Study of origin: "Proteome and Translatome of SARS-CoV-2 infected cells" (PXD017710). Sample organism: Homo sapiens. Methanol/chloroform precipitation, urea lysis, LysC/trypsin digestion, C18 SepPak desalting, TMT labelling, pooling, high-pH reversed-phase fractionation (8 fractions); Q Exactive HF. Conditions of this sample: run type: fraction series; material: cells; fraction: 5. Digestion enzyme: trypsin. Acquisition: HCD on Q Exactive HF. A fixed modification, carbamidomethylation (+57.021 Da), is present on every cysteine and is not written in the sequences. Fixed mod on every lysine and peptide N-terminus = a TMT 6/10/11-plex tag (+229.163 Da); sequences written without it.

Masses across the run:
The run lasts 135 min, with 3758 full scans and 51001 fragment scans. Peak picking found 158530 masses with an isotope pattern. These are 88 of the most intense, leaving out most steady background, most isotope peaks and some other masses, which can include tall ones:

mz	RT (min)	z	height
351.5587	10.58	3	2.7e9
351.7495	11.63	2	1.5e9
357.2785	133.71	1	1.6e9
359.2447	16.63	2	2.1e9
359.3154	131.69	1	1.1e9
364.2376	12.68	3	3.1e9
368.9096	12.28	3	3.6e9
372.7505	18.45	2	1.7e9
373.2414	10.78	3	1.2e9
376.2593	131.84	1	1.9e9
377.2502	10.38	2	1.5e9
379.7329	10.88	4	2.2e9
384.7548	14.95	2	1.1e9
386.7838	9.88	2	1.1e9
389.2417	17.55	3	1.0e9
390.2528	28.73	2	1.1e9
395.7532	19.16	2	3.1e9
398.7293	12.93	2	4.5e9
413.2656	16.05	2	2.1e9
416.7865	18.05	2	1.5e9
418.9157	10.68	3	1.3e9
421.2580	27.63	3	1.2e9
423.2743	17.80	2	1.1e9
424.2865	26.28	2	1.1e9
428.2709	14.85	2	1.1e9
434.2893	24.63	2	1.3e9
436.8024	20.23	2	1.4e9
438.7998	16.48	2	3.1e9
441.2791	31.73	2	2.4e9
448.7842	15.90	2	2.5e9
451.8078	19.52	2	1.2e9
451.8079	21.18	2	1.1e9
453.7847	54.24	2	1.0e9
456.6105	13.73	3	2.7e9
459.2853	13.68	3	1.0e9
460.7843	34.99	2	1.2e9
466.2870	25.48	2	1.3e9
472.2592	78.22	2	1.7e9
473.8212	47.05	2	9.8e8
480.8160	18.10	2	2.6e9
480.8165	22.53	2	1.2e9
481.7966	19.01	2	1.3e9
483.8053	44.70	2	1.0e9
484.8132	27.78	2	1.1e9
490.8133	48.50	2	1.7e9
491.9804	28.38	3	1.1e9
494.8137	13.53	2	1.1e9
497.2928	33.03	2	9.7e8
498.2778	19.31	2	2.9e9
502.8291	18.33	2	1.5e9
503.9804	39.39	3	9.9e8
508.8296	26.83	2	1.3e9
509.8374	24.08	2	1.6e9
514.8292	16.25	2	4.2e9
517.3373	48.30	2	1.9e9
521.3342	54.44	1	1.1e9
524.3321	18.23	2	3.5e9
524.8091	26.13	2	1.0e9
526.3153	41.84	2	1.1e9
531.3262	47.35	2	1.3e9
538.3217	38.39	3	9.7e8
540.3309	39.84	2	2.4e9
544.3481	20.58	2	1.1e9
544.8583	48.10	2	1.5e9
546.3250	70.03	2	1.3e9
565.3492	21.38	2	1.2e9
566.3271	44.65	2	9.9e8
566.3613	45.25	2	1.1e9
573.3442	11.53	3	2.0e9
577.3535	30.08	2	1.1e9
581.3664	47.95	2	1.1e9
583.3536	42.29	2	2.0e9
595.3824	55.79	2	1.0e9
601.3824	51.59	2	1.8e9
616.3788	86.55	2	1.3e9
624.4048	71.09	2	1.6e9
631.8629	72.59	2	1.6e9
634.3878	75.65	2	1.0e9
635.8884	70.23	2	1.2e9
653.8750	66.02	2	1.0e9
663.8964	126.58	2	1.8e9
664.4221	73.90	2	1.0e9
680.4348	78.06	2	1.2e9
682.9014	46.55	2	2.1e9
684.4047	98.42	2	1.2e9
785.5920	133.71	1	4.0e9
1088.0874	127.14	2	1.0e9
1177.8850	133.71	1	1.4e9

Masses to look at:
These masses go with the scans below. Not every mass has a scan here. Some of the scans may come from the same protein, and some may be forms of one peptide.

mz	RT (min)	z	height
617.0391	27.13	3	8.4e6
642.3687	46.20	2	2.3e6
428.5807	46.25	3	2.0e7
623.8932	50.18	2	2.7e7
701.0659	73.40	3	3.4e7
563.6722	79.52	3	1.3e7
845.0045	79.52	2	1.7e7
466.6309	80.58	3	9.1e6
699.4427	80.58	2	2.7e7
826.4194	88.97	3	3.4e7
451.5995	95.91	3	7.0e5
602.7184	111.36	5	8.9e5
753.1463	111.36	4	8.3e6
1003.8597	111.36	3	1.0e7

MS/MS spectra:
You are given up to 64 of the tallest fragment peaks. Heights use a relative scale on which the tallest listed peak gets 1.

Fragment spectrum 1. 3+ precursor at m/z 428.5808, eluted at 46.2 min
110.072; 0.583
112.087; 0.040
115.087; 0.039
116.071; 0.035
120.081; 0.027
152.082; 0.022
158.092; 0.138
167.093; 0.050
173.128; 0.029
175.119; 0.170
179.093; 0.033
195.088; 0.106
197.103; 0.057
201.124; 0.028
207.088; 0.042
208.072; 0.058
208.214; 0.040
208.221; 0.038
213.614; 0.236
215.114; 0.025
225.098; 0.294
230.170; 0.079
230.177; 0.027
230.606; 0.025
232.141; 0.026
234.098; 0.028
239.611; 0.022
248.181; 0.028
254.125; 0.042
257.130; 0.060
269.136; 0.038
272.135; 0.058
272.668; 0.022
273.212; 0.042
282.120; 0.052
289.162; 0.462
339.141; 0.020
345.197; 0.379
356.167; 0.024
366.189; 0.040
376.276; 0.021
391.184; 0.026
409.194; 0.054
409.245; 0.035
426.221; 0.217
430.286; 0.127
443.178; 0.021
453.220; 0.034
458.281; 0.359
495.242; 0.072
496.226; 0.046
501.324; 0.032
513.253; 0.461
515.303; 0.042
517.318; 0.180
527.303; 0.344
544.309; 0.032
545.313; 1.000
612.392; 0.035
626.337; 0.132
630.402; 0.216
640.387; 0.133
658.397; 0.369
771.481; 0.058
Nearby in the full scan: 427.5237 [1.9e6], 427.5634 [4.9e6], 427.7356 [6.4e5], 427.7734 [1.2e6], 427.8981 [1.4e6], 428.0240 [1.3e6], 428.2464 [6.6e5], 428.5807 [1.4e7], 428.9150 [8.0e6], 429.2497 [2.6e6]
Putative IDs:
  DLSLLSHGGR - 0.99
Fragment ions: Imm-H (110.072) | Imm-R-NH3 (112.087) | y1-NH3 (158.092) | internal HG-CO (167.093) | internal LS-CO (173.128) | y1 (175.119) | internal HG (195.088) | internal SH-CO (197.103) | internal LS (201.124) | internal SH-H2O (207.088) | y4^2 (213.614) | y2-NH3 (215.114) | internal SH (225.098) | tag ion (230.170) | y2 (232.141) | y5^2 (257.130) | y3-NH3 (272.135) | internal SHG (282.120) | y3 (289.162) | internal SHGG (339.141) | b1 (345.197) | y4-NH3 (409.194) | y4 (426.221) | a2 (430.286) | b2 (458.281) | y5-H2O (495.242) | y5-NH3 (496.226) | y5 (513.253) | a3 (517.318) | b3-H2O (527.303) | b3 (545.313) | y6 (626.337) | a4 (630.402) | b4-H2O (640.387) | b4 (658.397) | b5 (771.481)

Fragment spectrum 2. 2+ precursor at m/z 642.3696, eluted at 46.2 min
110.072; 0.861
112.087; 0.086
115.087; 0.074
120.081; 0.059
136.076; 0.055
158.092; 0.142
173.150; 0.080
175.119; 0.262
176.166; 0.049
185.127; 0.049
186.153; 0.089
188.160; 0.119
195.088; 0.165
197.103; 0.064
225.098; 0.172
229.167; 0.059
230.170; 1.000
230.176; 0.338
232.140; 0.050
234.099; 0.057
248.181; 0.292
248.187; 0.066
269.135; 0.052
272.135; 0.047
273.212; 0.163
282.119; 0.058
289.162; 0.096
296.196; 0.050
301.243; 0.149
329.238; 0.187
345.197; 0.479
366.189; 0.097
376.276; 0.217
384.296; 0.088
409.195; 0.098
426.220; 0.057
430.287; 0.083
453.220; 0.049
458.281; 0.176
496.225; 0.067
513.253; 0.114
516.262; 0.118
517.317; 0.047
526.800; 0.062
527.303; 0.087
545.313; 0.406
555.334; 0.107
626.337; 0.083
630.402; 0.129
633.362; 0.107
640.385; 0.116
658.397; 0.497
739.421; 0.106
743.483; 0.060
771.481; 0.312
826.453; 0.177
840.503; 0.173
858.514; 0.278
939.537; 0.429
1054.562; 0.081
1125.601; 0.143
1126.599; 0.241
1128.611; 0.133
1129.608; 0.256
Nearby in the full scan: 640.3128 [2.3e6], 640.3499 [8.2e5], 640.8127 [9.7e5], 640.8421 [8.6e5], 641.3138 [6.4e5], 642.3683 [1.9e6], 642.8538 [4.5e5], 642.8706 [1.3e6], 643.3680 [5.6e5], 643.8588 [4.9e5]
Same neutral mass as scan 1, in a different charge state and at about the same time. Recurring here: scan 1's b4, b5, y1, y2, y3, y4, y5 and y6.
Putative IDs:
  DLSLLSHGGR - 0.99
Fragment ions: Imm-H (110.072) | Imm-R-NH3 (112.087) | y1-NH3 (158.092) | y1 (175.119) | internal HG (195.088) | internal SH-CO (197.103) | internal SH (225.098) | tag ion (230.170) | y2 (232.140) | y3-NH3 (272.135) | internal SHG (282.119) | y3 (289.162) | b1 (345.197) | y4-NH3 (409.195) | y4 (426.220) | a2 (430.287) | b2 (458.281) | y5-NH3 (496.225) | y5 (513.253) | a3 (517.317) | b8^2 (526.800) | b3-H2O (527.303) | b3 (545.313) | y6 (626.337) | a4 (630.402) | prec-H2O^2 (633.362) | b4-H2O (640.385) | b4 (658.397) | y7 (739.421) | a5 (743.483) | b5 (771.481) | y8 (826.453) | b6-H2O (840.503) | b6 (858.514) | y9 (939.537)

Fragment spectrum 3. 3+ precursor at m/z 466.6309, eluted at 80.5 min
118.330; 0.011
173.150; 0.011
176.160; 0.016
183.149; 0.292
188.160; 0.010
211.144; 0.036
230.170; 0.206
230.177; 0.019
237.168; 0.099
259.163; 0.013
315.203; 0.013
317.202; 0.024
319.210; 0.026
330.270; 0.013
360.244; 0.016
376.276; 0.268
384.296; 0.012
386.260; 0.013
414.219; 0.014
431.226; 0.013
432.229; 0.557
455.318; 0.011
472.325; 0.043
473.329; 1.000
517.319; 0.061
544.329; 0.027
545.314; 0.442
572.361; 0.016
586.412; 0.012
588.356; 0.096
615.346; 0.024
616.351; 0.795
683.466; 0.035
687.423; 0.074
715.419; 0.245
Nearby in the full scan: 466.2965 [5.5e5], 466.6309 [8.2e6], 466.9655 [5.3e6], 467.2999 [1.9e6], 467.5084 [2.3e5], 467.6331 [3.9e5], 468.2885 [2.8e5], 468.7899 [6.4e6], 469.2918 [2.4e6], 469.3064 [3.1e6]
Putative IDs:
  SDIAVPIPK - 0.99
Fragment ions: internal PI-CO (183.149) | internal PI (211.144) | tag ion (230.170) | y2^2 (237.168) | b1 (317.202) | y1 (376.276) | b2-H2O (414.219) | b2 (432.229) | y2-H2O (455.318) | y2 (473.329) | a3 (517.319) | b3 (545.314) | y3 (586.412) | a4 (588.356) | b4 (616.351) | y4 (683.466) | a5 (687.423) | b5 (715.419)

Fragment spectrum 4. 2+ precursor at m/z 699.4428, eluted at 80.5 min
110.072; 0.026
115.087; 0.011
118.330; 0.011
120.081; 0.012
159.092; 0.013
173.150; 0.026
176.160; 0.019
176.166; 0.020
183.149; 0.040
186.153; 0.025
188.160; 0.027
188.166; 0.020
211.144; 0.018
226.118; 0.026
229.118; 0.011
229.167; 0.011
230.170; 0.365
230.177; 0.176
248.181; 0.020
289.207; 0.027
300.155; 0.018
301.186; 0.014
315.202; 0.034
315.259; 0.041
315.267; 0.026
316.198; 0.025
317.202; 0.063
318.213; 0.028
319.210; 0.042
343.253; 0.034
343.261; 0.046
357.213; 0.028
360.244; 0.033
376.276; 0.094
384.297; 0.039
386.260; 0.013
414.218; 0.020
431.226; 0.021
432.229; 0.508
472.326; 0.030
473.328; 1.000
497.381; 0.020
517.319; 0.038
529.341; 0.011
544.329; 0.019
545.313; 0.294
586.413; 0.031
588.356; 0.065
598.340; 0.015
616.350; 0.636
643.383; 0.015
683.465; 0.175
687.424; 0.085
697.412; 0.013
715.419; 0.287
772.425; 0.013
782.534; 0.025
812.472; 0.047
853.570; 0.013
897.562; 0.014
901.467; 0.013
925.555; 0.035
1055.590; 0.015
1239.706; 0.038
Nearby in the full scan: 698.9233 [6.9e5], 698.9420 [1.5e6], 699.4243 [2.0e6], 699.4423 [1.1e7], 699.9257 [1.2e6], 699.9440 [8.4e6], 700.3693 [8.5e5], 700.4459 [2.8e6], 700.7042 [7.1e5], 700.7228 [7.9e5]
The same neutral mass as scan 3, in a different charge state and at about the same time. The peaks in common include that scan's b2, b3, b4, b5, y1, y2, y3 and y4.
Putative IDs:
  SDIAVPIPK - 0.99
Fragment ions: internal PI-CO (183.149) | internal PI (211.144) | internal DI (229.118) | tag ion (230.170) | a1 (289.207) | internal DIA (300.155) | b1 (317.202) | y1 (376.276) | b2-H2O (414.218) | b2 (432.229) | y2 (473.328) | a3 (517.319) | b3 (545.313) | y3 (586.413) | a4 (588.356) | b4-H2O (598.340) | b4 (616.350) | y4 (683.465) | a5 (687.424) | b5-H2O (697.412) | b5 (715.419) | y5 (782.534) | b6 (812.472) | y6 (853.570) | a7 (897.562) | b7 (925.555)

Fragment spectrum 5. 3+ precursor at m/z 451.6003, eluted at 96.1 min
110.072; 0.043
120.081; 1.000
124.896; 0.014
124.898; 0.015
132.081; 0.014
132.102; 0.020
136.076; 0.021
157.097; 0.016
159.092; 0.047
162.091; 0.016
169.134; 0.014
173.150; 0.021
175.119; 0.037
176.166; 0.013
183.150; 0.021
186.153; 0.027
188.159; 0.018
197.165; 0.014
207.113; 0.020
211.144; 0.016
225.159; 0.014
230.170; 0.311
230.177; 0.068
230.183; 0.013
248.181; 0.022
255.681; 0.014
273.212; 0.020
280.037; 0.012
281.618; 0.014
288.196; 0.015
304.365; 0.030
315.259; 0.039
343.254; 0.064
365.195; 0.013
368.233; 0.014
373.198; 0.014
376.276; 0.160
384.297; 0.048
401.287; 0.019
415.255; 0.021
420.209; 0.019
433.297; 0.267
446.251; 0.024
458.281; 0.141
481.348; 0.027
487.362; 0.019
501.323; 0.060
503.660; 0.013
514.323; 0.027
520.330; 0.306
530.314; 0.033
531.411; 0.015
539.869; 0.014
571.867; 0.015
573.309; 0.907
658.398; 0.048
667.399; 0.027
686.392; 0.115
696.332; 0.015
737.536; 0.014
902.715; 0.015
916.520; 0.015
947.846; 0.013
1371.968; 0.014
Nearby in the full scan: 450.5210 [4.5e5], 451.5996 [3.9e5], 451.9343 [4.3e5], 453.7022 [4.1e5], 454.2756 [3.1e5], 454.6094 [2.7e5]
Putative IDs:
  IDDLFSGK - 0.99
Fragment ions: Imm-F (120.081) | tag ion (230.170) | a1 (315.259) | b1 (343.254) | y1 (376.276) | y2 (433.297) | b2 (458.281) | y3 (520.330) | b3 (573.309) | a4 (658.398) | y4 (667.399) | b4 (686.392)

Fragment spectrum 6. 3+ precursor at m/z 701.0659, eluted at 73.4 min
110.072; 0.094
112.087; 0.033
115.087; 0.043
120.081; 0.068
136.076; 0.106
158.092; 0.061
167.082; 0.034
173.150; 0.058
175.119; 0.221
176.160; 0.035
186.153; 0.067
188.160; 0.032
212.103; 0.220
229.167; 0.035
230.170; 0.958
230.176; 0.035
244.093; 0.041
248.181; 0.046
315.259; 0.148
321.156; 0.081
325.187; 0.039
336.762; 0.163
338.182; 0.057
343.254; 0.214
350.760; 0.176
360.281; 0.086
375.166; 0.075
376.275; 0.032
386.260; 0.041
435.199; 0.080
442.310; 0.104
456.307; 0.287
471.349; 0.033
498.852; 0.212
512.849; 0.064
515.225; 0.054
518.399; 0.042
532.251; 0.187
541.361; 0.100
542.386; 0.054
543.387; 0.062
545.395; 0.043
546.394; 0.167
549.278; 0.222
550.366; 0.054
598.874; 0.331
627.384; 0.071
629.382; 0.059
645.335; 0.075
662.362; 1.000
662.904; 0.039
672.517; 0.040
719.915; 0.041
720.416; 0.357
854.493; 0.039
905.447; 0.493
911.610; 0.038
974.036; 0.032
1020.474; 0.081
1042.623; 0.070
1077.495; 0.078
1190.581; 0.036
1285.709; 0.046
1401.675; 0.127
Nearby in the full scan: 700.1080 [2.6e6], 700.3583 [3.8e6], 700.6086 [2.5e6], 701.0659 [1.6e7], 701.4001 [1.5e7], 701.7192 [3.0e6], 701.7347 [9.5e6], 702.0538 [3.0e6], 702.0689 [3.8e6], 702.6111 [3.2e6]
Putative IDs:
  LKPNLGN[Deamidated]GADLPNYR - 0.99
Fragment ions: Imm-R-NH3 (112.087) | Imm-Y (136.076) | y1-NH3 (158.092) | y1 (175.119) | internal PN (212.103) | tag ion (230.170) | internal N[Deamidated]GA (244.093) | a1 (315.259) | y2-NH3 (321.156) | internal PNL (325.187) | y2 (338.182) | b1 (343.254) | b2^2 (350.760) | internal PNY (375.166) | y3-NH3 (435.199) | b4^2 (456.307) | b5^2 (512.849) | y4-NH3 (532.251) | b6^2 (541.361) | y4 (549.278) | b7^2 (598.874) | b8^2 (627.384) | y5-NH3 (645.335) | y5 (662.362) | b9^2 (662.904) | a2 (672.517) | b10^2 (720.416) | y8 (905.447) | b4 (911.610) | y9 (1020.474) | y10 (1077.495) | y11 (1190.581) | y13 (1401.675)

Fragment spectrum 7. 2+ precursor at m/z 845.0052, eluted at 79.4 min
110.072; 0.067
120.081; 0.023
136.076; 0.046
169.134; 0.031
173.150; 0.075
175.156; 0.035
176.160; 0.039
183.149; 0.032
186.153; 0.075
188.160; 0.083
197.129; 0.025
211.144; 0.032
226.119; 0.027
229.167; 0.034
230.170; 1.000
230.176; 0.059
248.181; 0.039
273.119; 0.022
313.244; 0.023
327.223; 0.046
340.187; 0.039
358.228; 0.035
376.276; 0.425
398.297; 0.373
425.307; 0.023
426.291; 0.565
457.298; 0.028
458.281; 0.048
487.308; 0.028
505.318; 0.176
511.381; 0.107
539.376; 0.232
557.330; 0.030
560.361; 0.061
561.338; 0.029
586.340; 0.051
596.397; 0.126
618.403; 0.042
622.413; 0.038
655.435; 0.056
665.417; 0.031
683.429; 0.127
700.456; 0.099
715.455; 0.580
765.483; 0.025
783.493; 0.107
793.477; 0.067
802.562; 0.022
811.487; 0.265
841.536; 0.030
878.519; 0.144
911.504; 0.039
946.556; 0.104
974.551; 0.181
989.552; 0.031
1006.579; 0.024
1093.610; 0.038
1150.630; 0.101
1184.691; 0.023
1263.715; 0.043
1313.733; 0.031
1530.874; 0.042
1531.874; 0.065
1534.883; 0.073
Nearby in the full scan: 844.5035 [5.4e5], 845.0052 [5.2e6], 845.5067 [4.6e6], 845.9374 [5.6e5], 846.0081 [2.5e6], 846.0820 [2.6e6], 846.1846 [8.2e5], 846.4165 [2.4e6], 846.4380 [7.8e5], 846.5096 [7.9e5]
Putative IDs:
  PVIGSQYPLEK - 0.99
Fragment ions: Imm-Y (136.076) | internal PL-CO (183.149) | internal PL (211.144) | tag ion (230.170) | internal GSQ (273.119) | b1 (327.223) | internal PLE (340.187) | y1 (376.276) | a2 (398.297) | b2 (426.291) | y2-H2O (487.308) | y2 (505.318) | a3 (511.381) | b3 (539.376) | b4 (596.397) | y3 (618.403) | a5 (655.435) | b5-H2O (665.417) | b5 (683.429) | y4 (715.455) | a6 (783.493) | b6-H2O (793.477) | b6 (811.487) | y5 (878.519) | a7 (946.556) | b7 (974.551) | y6-NH3 (989.552) | y6 (1006.579) | y7 (1093.610) | y8 (1150.630) | b9 (1184.691) | y9 (1263.715) | b10 (1313.733)

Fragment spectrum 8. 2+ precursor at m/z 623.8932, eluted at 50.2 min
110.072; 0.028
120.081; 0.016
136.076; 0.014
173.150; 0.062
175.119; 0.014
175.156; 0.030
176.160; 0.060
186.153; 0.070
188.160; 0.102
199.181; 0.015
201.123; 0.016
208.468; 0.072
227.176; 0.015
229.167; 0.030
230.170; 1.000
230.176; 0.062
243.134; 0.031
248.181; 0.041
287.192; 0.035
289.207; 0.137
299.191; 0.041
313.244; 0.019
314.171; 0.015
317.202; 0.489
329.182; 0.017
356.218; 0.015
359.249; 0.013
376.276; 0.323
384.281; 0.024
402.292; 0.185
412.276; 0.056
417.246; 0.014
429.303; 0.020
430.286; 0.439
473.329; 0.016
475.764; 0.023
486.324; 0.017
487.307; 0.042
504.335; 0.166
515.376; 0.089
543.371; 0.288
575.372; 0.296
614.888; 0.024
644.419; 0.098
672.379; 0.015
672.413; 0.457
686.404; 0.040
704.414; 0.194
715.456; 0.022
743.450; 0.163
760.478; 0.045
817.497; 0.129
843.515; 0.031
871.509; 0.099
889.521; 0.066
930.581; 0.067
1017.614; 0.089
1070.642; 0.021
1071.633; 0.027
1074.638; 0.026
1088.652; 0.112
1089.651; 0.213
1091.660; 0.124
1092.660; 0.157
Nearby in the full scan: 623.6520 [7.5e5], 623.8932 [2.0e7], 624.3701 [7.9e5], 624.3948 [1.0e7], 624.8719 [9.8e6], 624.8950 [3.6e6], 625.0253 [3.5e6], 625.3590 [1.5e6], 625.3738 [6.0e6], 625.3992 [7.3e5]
Putative IDs:
  SLLEAQK - 0.50
  SILEAQK - 0.50
Fragment ions (top candidate): internal LL-CO (199.181) | internal LL (227.176) | tag ion (230.170) | internal LE (243.134) | a1 (289.207) | internal LEA (314.171) | b1 (317.202) | internal LLE (356.218) | y1-NH3 (359.249) | y1 (376.276) | a2 (402.292) | b2-H2O (412.276) | b2 (430.286) | y2-H2O (486.324) | y2-NH3 (487.307) | y2 (504.335) | a3 (515.376) | b3 (543.371) | y3 (575.372) | prec-H2O^2 (614.888) | a4 (644.419) | b4 (672.413) | y4-H2O (686.404) | y4 (704.414) | a5 (715.456) | b5 (743.450) | y5 (817.497) | a6 (843.515) | b6 (871.509) | y6 (930.581)

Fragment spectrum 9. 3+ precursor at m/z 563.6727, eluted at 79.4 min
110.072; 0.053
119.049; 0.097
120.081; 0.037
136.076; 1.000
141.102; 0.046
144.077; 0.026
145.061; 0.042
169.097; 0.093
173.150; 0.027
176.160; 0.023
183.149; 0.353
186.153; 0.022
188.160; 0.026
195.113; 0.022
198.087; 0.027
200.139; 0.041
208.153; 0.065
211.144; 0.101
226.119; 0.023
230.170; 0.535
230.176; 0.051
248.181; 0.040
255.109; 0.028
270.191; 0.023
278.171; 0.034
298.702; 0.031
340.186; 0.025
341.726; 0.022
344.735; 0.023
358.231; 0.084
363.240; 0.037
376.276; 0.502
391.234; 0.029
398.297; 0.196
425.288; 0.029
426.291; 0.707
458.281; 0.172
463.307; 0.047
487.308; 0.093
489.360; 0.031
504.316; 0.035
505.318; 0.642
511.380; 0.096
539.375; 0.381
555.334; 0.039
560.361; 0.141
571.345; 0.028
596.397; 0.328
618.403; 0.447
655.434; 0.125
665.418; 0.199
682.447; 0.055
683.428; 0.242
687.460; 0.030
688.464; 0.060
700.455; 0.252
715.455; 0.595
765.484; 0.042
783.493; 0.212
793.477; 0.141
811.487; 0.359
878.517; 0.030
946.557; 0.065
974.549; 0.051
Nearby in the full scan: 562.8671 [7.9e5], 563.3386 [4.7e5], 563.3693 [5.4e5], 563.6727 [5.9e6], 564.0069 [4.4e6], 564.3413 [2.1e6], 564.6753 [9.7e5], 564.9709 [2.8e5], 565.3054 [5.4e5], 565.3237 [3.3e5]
The same neutral mass as scan 7, in a different charge state and at about the same time. Recurring here: that scan's b5, b6, b7, y1, y2, y3, y4 and y5.
Putative IDs:
  PVIGSQYPLEK - 0.99
Fragment ions: Imm-Y (136.076) | internal GS (145.061) | internal PL-CO (183.149) | internal PL (211.144) | tag ion (230.170) | internal PLE (340.186) | y4^2 (358.231) | y1 (376.276) | a2 (398.297) | b2 (426.291) | y2-H2O (487.308) | y2 (505.318) | a3 (511.380) | b3 (539.375) | b4 (596.397) | y3 (618.403) | a5 (655.434) | b5-H2O (665.418) | b5 (683.428) | y4 (715.455) | a6 (783.493) | b6-H2O (793.477) | b6 (811.487) | y5 (878.517) | a7 (946.557) | b7 (974.549)

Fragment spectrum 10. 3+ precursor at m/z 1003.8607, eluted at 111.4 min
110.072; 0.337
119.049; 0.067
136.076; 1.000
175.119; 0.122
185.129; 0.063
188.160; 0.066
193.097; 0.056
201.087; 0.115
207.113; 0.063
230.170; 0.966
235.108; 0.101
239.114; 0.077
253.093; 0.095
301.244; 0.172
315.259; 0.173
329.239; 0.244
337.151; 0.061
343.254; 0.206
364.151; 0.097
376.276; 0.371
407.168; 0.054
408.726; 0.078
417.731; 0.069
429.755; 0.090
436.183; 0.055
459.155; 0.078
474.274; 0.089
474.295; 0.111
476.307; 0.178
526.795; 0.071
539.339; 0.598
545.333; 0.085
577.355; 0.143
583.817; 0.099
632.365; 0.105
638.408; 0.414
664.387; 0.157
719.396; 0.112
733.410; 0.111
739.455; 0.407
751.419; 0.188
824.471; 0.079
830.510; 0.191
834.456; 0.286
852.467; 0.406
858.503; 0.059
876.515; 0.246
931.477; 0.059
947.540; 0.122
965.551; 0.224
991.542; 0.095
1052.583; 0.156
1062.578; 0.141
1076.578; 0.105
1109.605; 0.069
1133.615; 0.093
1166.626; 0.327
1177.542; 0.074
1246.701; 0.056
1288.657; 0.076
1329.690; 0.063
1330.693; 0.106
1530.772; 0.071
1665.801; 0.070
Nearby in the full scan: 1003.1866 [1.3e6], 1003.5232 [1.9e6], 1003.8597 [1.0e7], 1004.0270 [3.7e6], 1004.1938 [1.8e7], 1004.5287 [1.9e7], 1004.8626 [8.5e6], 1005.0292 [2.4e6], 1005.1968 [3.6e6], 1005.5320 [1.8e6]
Putative IDs:
  VFTSSTISGGYAEYALAADHTVYK - 0.99
Fragment ions: Imm-H (110.072) | Imm-Y (136.076) | internal AL (185.129) | internal AE (201.087) | internal YA-CO (207.113) | tag ion (230.170) | internal YA (235.108) | internal HT (239.114) | internal DH (253.093) | a1 (301.244) | b1 (329.239) | internal YAE (364.151) | y1 (376.276) | y5-H2O^2 (429.755) | b2 (476.307) | y2 (539.339) | b3 (577.355) | y3 (638.408) | b4 (664.387) | b5-H2O (733.410) | y4 (739.455) | b5 (751.419) | a6 (824.471) | b6-H2O (834.456) | b6 (852.467) | y5-H2O (858.503) | y5 (876.515) | b7-H2O (947.540) | b7 (965.551) | y6 (991.542) | b8 (1052.583) | y7 (1062.578) | b9 (1109.605) | y8 (1133.615) | b10 (1166.626) | y9 (1246.701) | b11 (1329.690)

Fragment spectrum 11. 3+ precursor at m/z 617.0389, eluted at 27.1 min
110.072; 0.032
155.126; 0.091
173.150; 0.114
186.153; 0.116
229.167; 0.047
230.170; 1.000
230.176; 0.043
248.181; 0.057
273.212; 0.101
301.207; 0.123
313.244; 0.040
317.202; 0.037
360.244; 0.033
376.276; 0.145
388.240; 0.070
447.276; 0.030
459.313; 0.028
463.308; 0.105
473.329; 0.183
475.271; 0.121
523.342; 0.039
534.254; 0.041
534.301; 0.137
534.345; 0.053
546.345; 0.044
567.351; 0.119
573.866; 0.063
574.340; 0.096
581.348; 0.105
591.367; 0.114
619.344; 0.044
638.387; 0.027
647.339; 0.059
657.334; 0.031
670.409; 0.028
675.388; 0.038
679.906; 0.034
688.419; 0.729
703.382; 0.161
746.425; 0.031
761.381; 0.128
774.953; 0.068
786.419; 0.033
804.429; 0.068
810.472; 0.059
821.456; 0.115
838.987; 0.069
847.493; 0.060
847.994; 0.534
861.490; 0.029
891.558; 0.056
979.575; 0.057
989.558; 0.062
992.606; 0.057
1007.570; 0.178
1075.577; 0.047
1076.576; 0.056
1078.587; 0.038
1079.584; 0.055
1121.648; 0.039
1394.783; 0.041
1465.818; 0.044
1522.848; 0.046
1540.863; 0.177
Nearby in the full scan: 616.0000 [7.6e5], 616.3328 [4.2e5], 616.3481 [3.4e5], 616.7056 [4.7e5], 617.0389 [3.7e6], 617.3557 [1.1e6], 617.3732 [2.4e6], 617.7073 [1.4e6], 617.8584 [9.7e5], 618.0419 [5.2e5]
Putative IDs:
  ASSVETKPGASK - 0.99
Fragment ions: tag ion (230.170) | a1 (273.212) | b1 (301.207) | a2 (360.244) | y1 (376.276) | b2 (388.240) | a3 (447.276) | y2 (463.308) | b3 (475.271) | y6^2 (523.342) | y3 (534.345) | a4 (546.345) | y7^2 (573.866) | b4 (574.340) | b7^2 (581.348) | y4 (591.367) | y8^2 (638.387) | y5-H2O (670.409) | a5 (675.388) | y5 (688.419) | b5 (703.382) | y11^2 (774.953) | b6-H2O (786.419) | b6 (804.429)

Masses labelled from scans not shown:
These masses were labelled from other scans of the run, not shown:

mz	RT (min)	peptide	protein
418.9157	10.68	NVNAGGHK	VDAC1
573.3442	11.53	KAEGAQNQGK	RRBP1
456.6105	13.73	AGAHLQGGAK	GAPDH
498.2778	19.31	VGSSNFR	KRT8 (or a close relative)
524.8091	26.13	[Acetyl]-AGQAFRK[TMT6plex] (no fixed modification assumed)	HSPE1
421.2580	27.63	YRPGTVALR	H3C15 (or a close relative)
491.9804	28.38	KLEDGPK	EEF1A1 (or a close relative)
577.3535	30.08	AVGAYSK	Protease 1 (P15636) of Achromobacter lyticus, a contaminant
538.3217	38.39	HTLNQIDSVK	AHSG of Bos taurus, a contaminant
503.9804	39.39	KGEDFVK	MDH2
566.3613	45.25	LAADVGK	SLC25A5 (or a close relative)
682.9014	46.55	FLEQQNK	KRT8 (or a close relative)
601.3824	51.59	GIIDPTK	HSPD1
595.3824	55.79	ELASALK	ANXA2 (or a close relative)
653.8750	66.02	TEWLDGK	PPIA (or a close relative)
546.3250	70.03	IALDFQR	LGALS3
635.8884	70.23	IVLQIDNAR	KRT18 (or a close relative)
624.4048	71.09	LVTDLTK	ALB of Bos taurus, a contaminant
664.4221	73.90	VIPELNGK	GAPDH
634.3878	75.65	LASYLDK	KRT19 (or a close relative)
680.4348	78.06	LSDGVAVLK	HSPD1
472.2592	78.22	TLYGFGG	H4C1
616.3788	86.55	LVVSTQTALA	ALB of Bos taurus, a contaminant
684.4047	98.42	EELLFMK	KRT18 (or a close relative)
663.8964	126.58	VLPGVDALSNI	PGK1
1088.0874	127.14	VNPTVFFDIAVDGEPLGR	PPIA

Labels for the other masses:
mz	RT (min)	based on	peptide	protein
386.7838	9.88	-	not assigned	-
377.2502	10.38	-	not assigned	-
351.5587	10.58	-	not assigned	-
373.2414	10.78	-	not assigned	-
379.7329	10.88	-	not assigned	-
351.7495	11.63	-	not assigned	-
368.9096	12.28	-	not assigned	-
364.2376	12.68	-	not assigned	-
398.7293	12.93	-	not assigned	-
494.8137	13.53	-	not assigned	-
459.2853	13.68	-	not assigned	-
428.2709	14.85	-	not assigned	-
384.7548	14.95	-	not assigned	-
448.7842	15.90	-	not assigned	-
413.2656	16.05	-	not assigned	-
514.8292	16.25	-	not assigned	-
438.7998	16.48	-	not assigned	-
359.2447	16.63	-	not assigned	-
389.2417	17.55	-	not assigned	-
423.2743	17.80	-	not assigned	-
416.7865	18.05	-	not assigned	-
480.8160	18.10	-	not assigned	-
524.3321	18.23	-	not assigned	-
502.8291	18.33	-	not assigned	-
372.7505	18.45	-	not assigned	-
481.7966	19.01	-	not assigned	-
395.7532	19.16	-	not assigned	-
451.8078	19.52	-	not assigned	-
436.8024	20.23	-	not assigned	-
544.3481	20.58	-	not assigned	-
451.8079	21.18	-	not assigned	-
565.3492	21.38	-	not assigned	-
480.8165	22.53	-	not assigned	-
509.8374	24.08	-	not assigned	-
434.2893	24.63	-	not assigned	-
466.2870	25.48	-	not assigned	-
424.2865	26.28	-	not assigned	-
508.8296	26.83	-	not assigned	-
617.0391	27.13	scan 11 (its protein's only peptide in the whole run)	ASSVETKPGASK	H1-1 (rests on one peptide)
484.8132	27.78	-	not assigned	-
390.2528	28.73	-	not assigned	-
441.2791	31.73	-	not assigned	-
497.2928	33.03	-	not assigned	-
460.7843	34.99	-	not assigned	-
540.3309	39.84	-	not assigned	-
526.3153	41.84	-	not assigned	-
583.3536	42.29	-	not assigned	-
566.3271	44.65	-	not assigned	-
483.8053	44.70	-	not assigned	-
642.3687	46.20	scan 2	DLSLLSHGGR	CRYZ
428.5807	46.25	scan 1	DLSLLSHGGR	CRYZ
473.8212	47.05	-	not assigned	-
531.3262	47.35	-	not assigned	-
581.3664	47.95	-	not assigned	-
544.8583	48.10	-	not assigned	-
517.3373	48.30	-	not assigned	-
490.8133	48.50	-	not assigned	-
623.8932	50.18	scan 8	SLLEAQK (I or L uncertain)	TBC1D23 (or a close relative)
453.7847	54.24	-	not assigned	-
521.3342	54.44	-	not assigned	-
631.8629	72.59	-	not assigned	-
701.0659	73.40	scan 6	LKPNLGN[Deamidated]GADLPNYR	NUDC
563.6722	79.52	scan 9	PVIGSQYPLEK	CRYZ
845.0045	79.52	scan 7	PVIGSQYPLEK	CRYZ
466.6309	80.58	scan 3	SDIAVPIPK	CRYZ
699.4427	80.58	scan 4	SDIAVPIPK	CRYZ
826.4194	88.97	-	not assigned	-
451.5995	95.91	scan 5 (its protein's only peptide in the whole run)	IDDLFSGK	CD81 (rests on one peptide)
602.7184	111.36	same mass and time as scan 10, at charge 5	VFTSSTISGGYAEYALAADHTVYK	CRYZ
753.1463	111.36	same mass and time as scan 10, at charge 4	VFTSSTISGGYAEYALAADHTVYK	CRYZ
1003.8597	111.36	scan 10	VFTSSTISGGYAEYALAADHTVYK	CRYZ
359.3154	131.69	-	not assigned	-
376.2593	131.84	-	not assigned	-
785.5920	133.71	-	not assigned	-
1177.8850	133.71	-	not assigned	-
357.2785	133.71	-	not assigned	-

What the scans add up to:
- Scans 1, 2, 3, 4, 7, 9 and 10: 4 peptides of Quinone oxidoreductase (CRYZ, Q08257). These scans cover residues 26-34, 93-116, 233-242 and 297-307 of its 329 residues.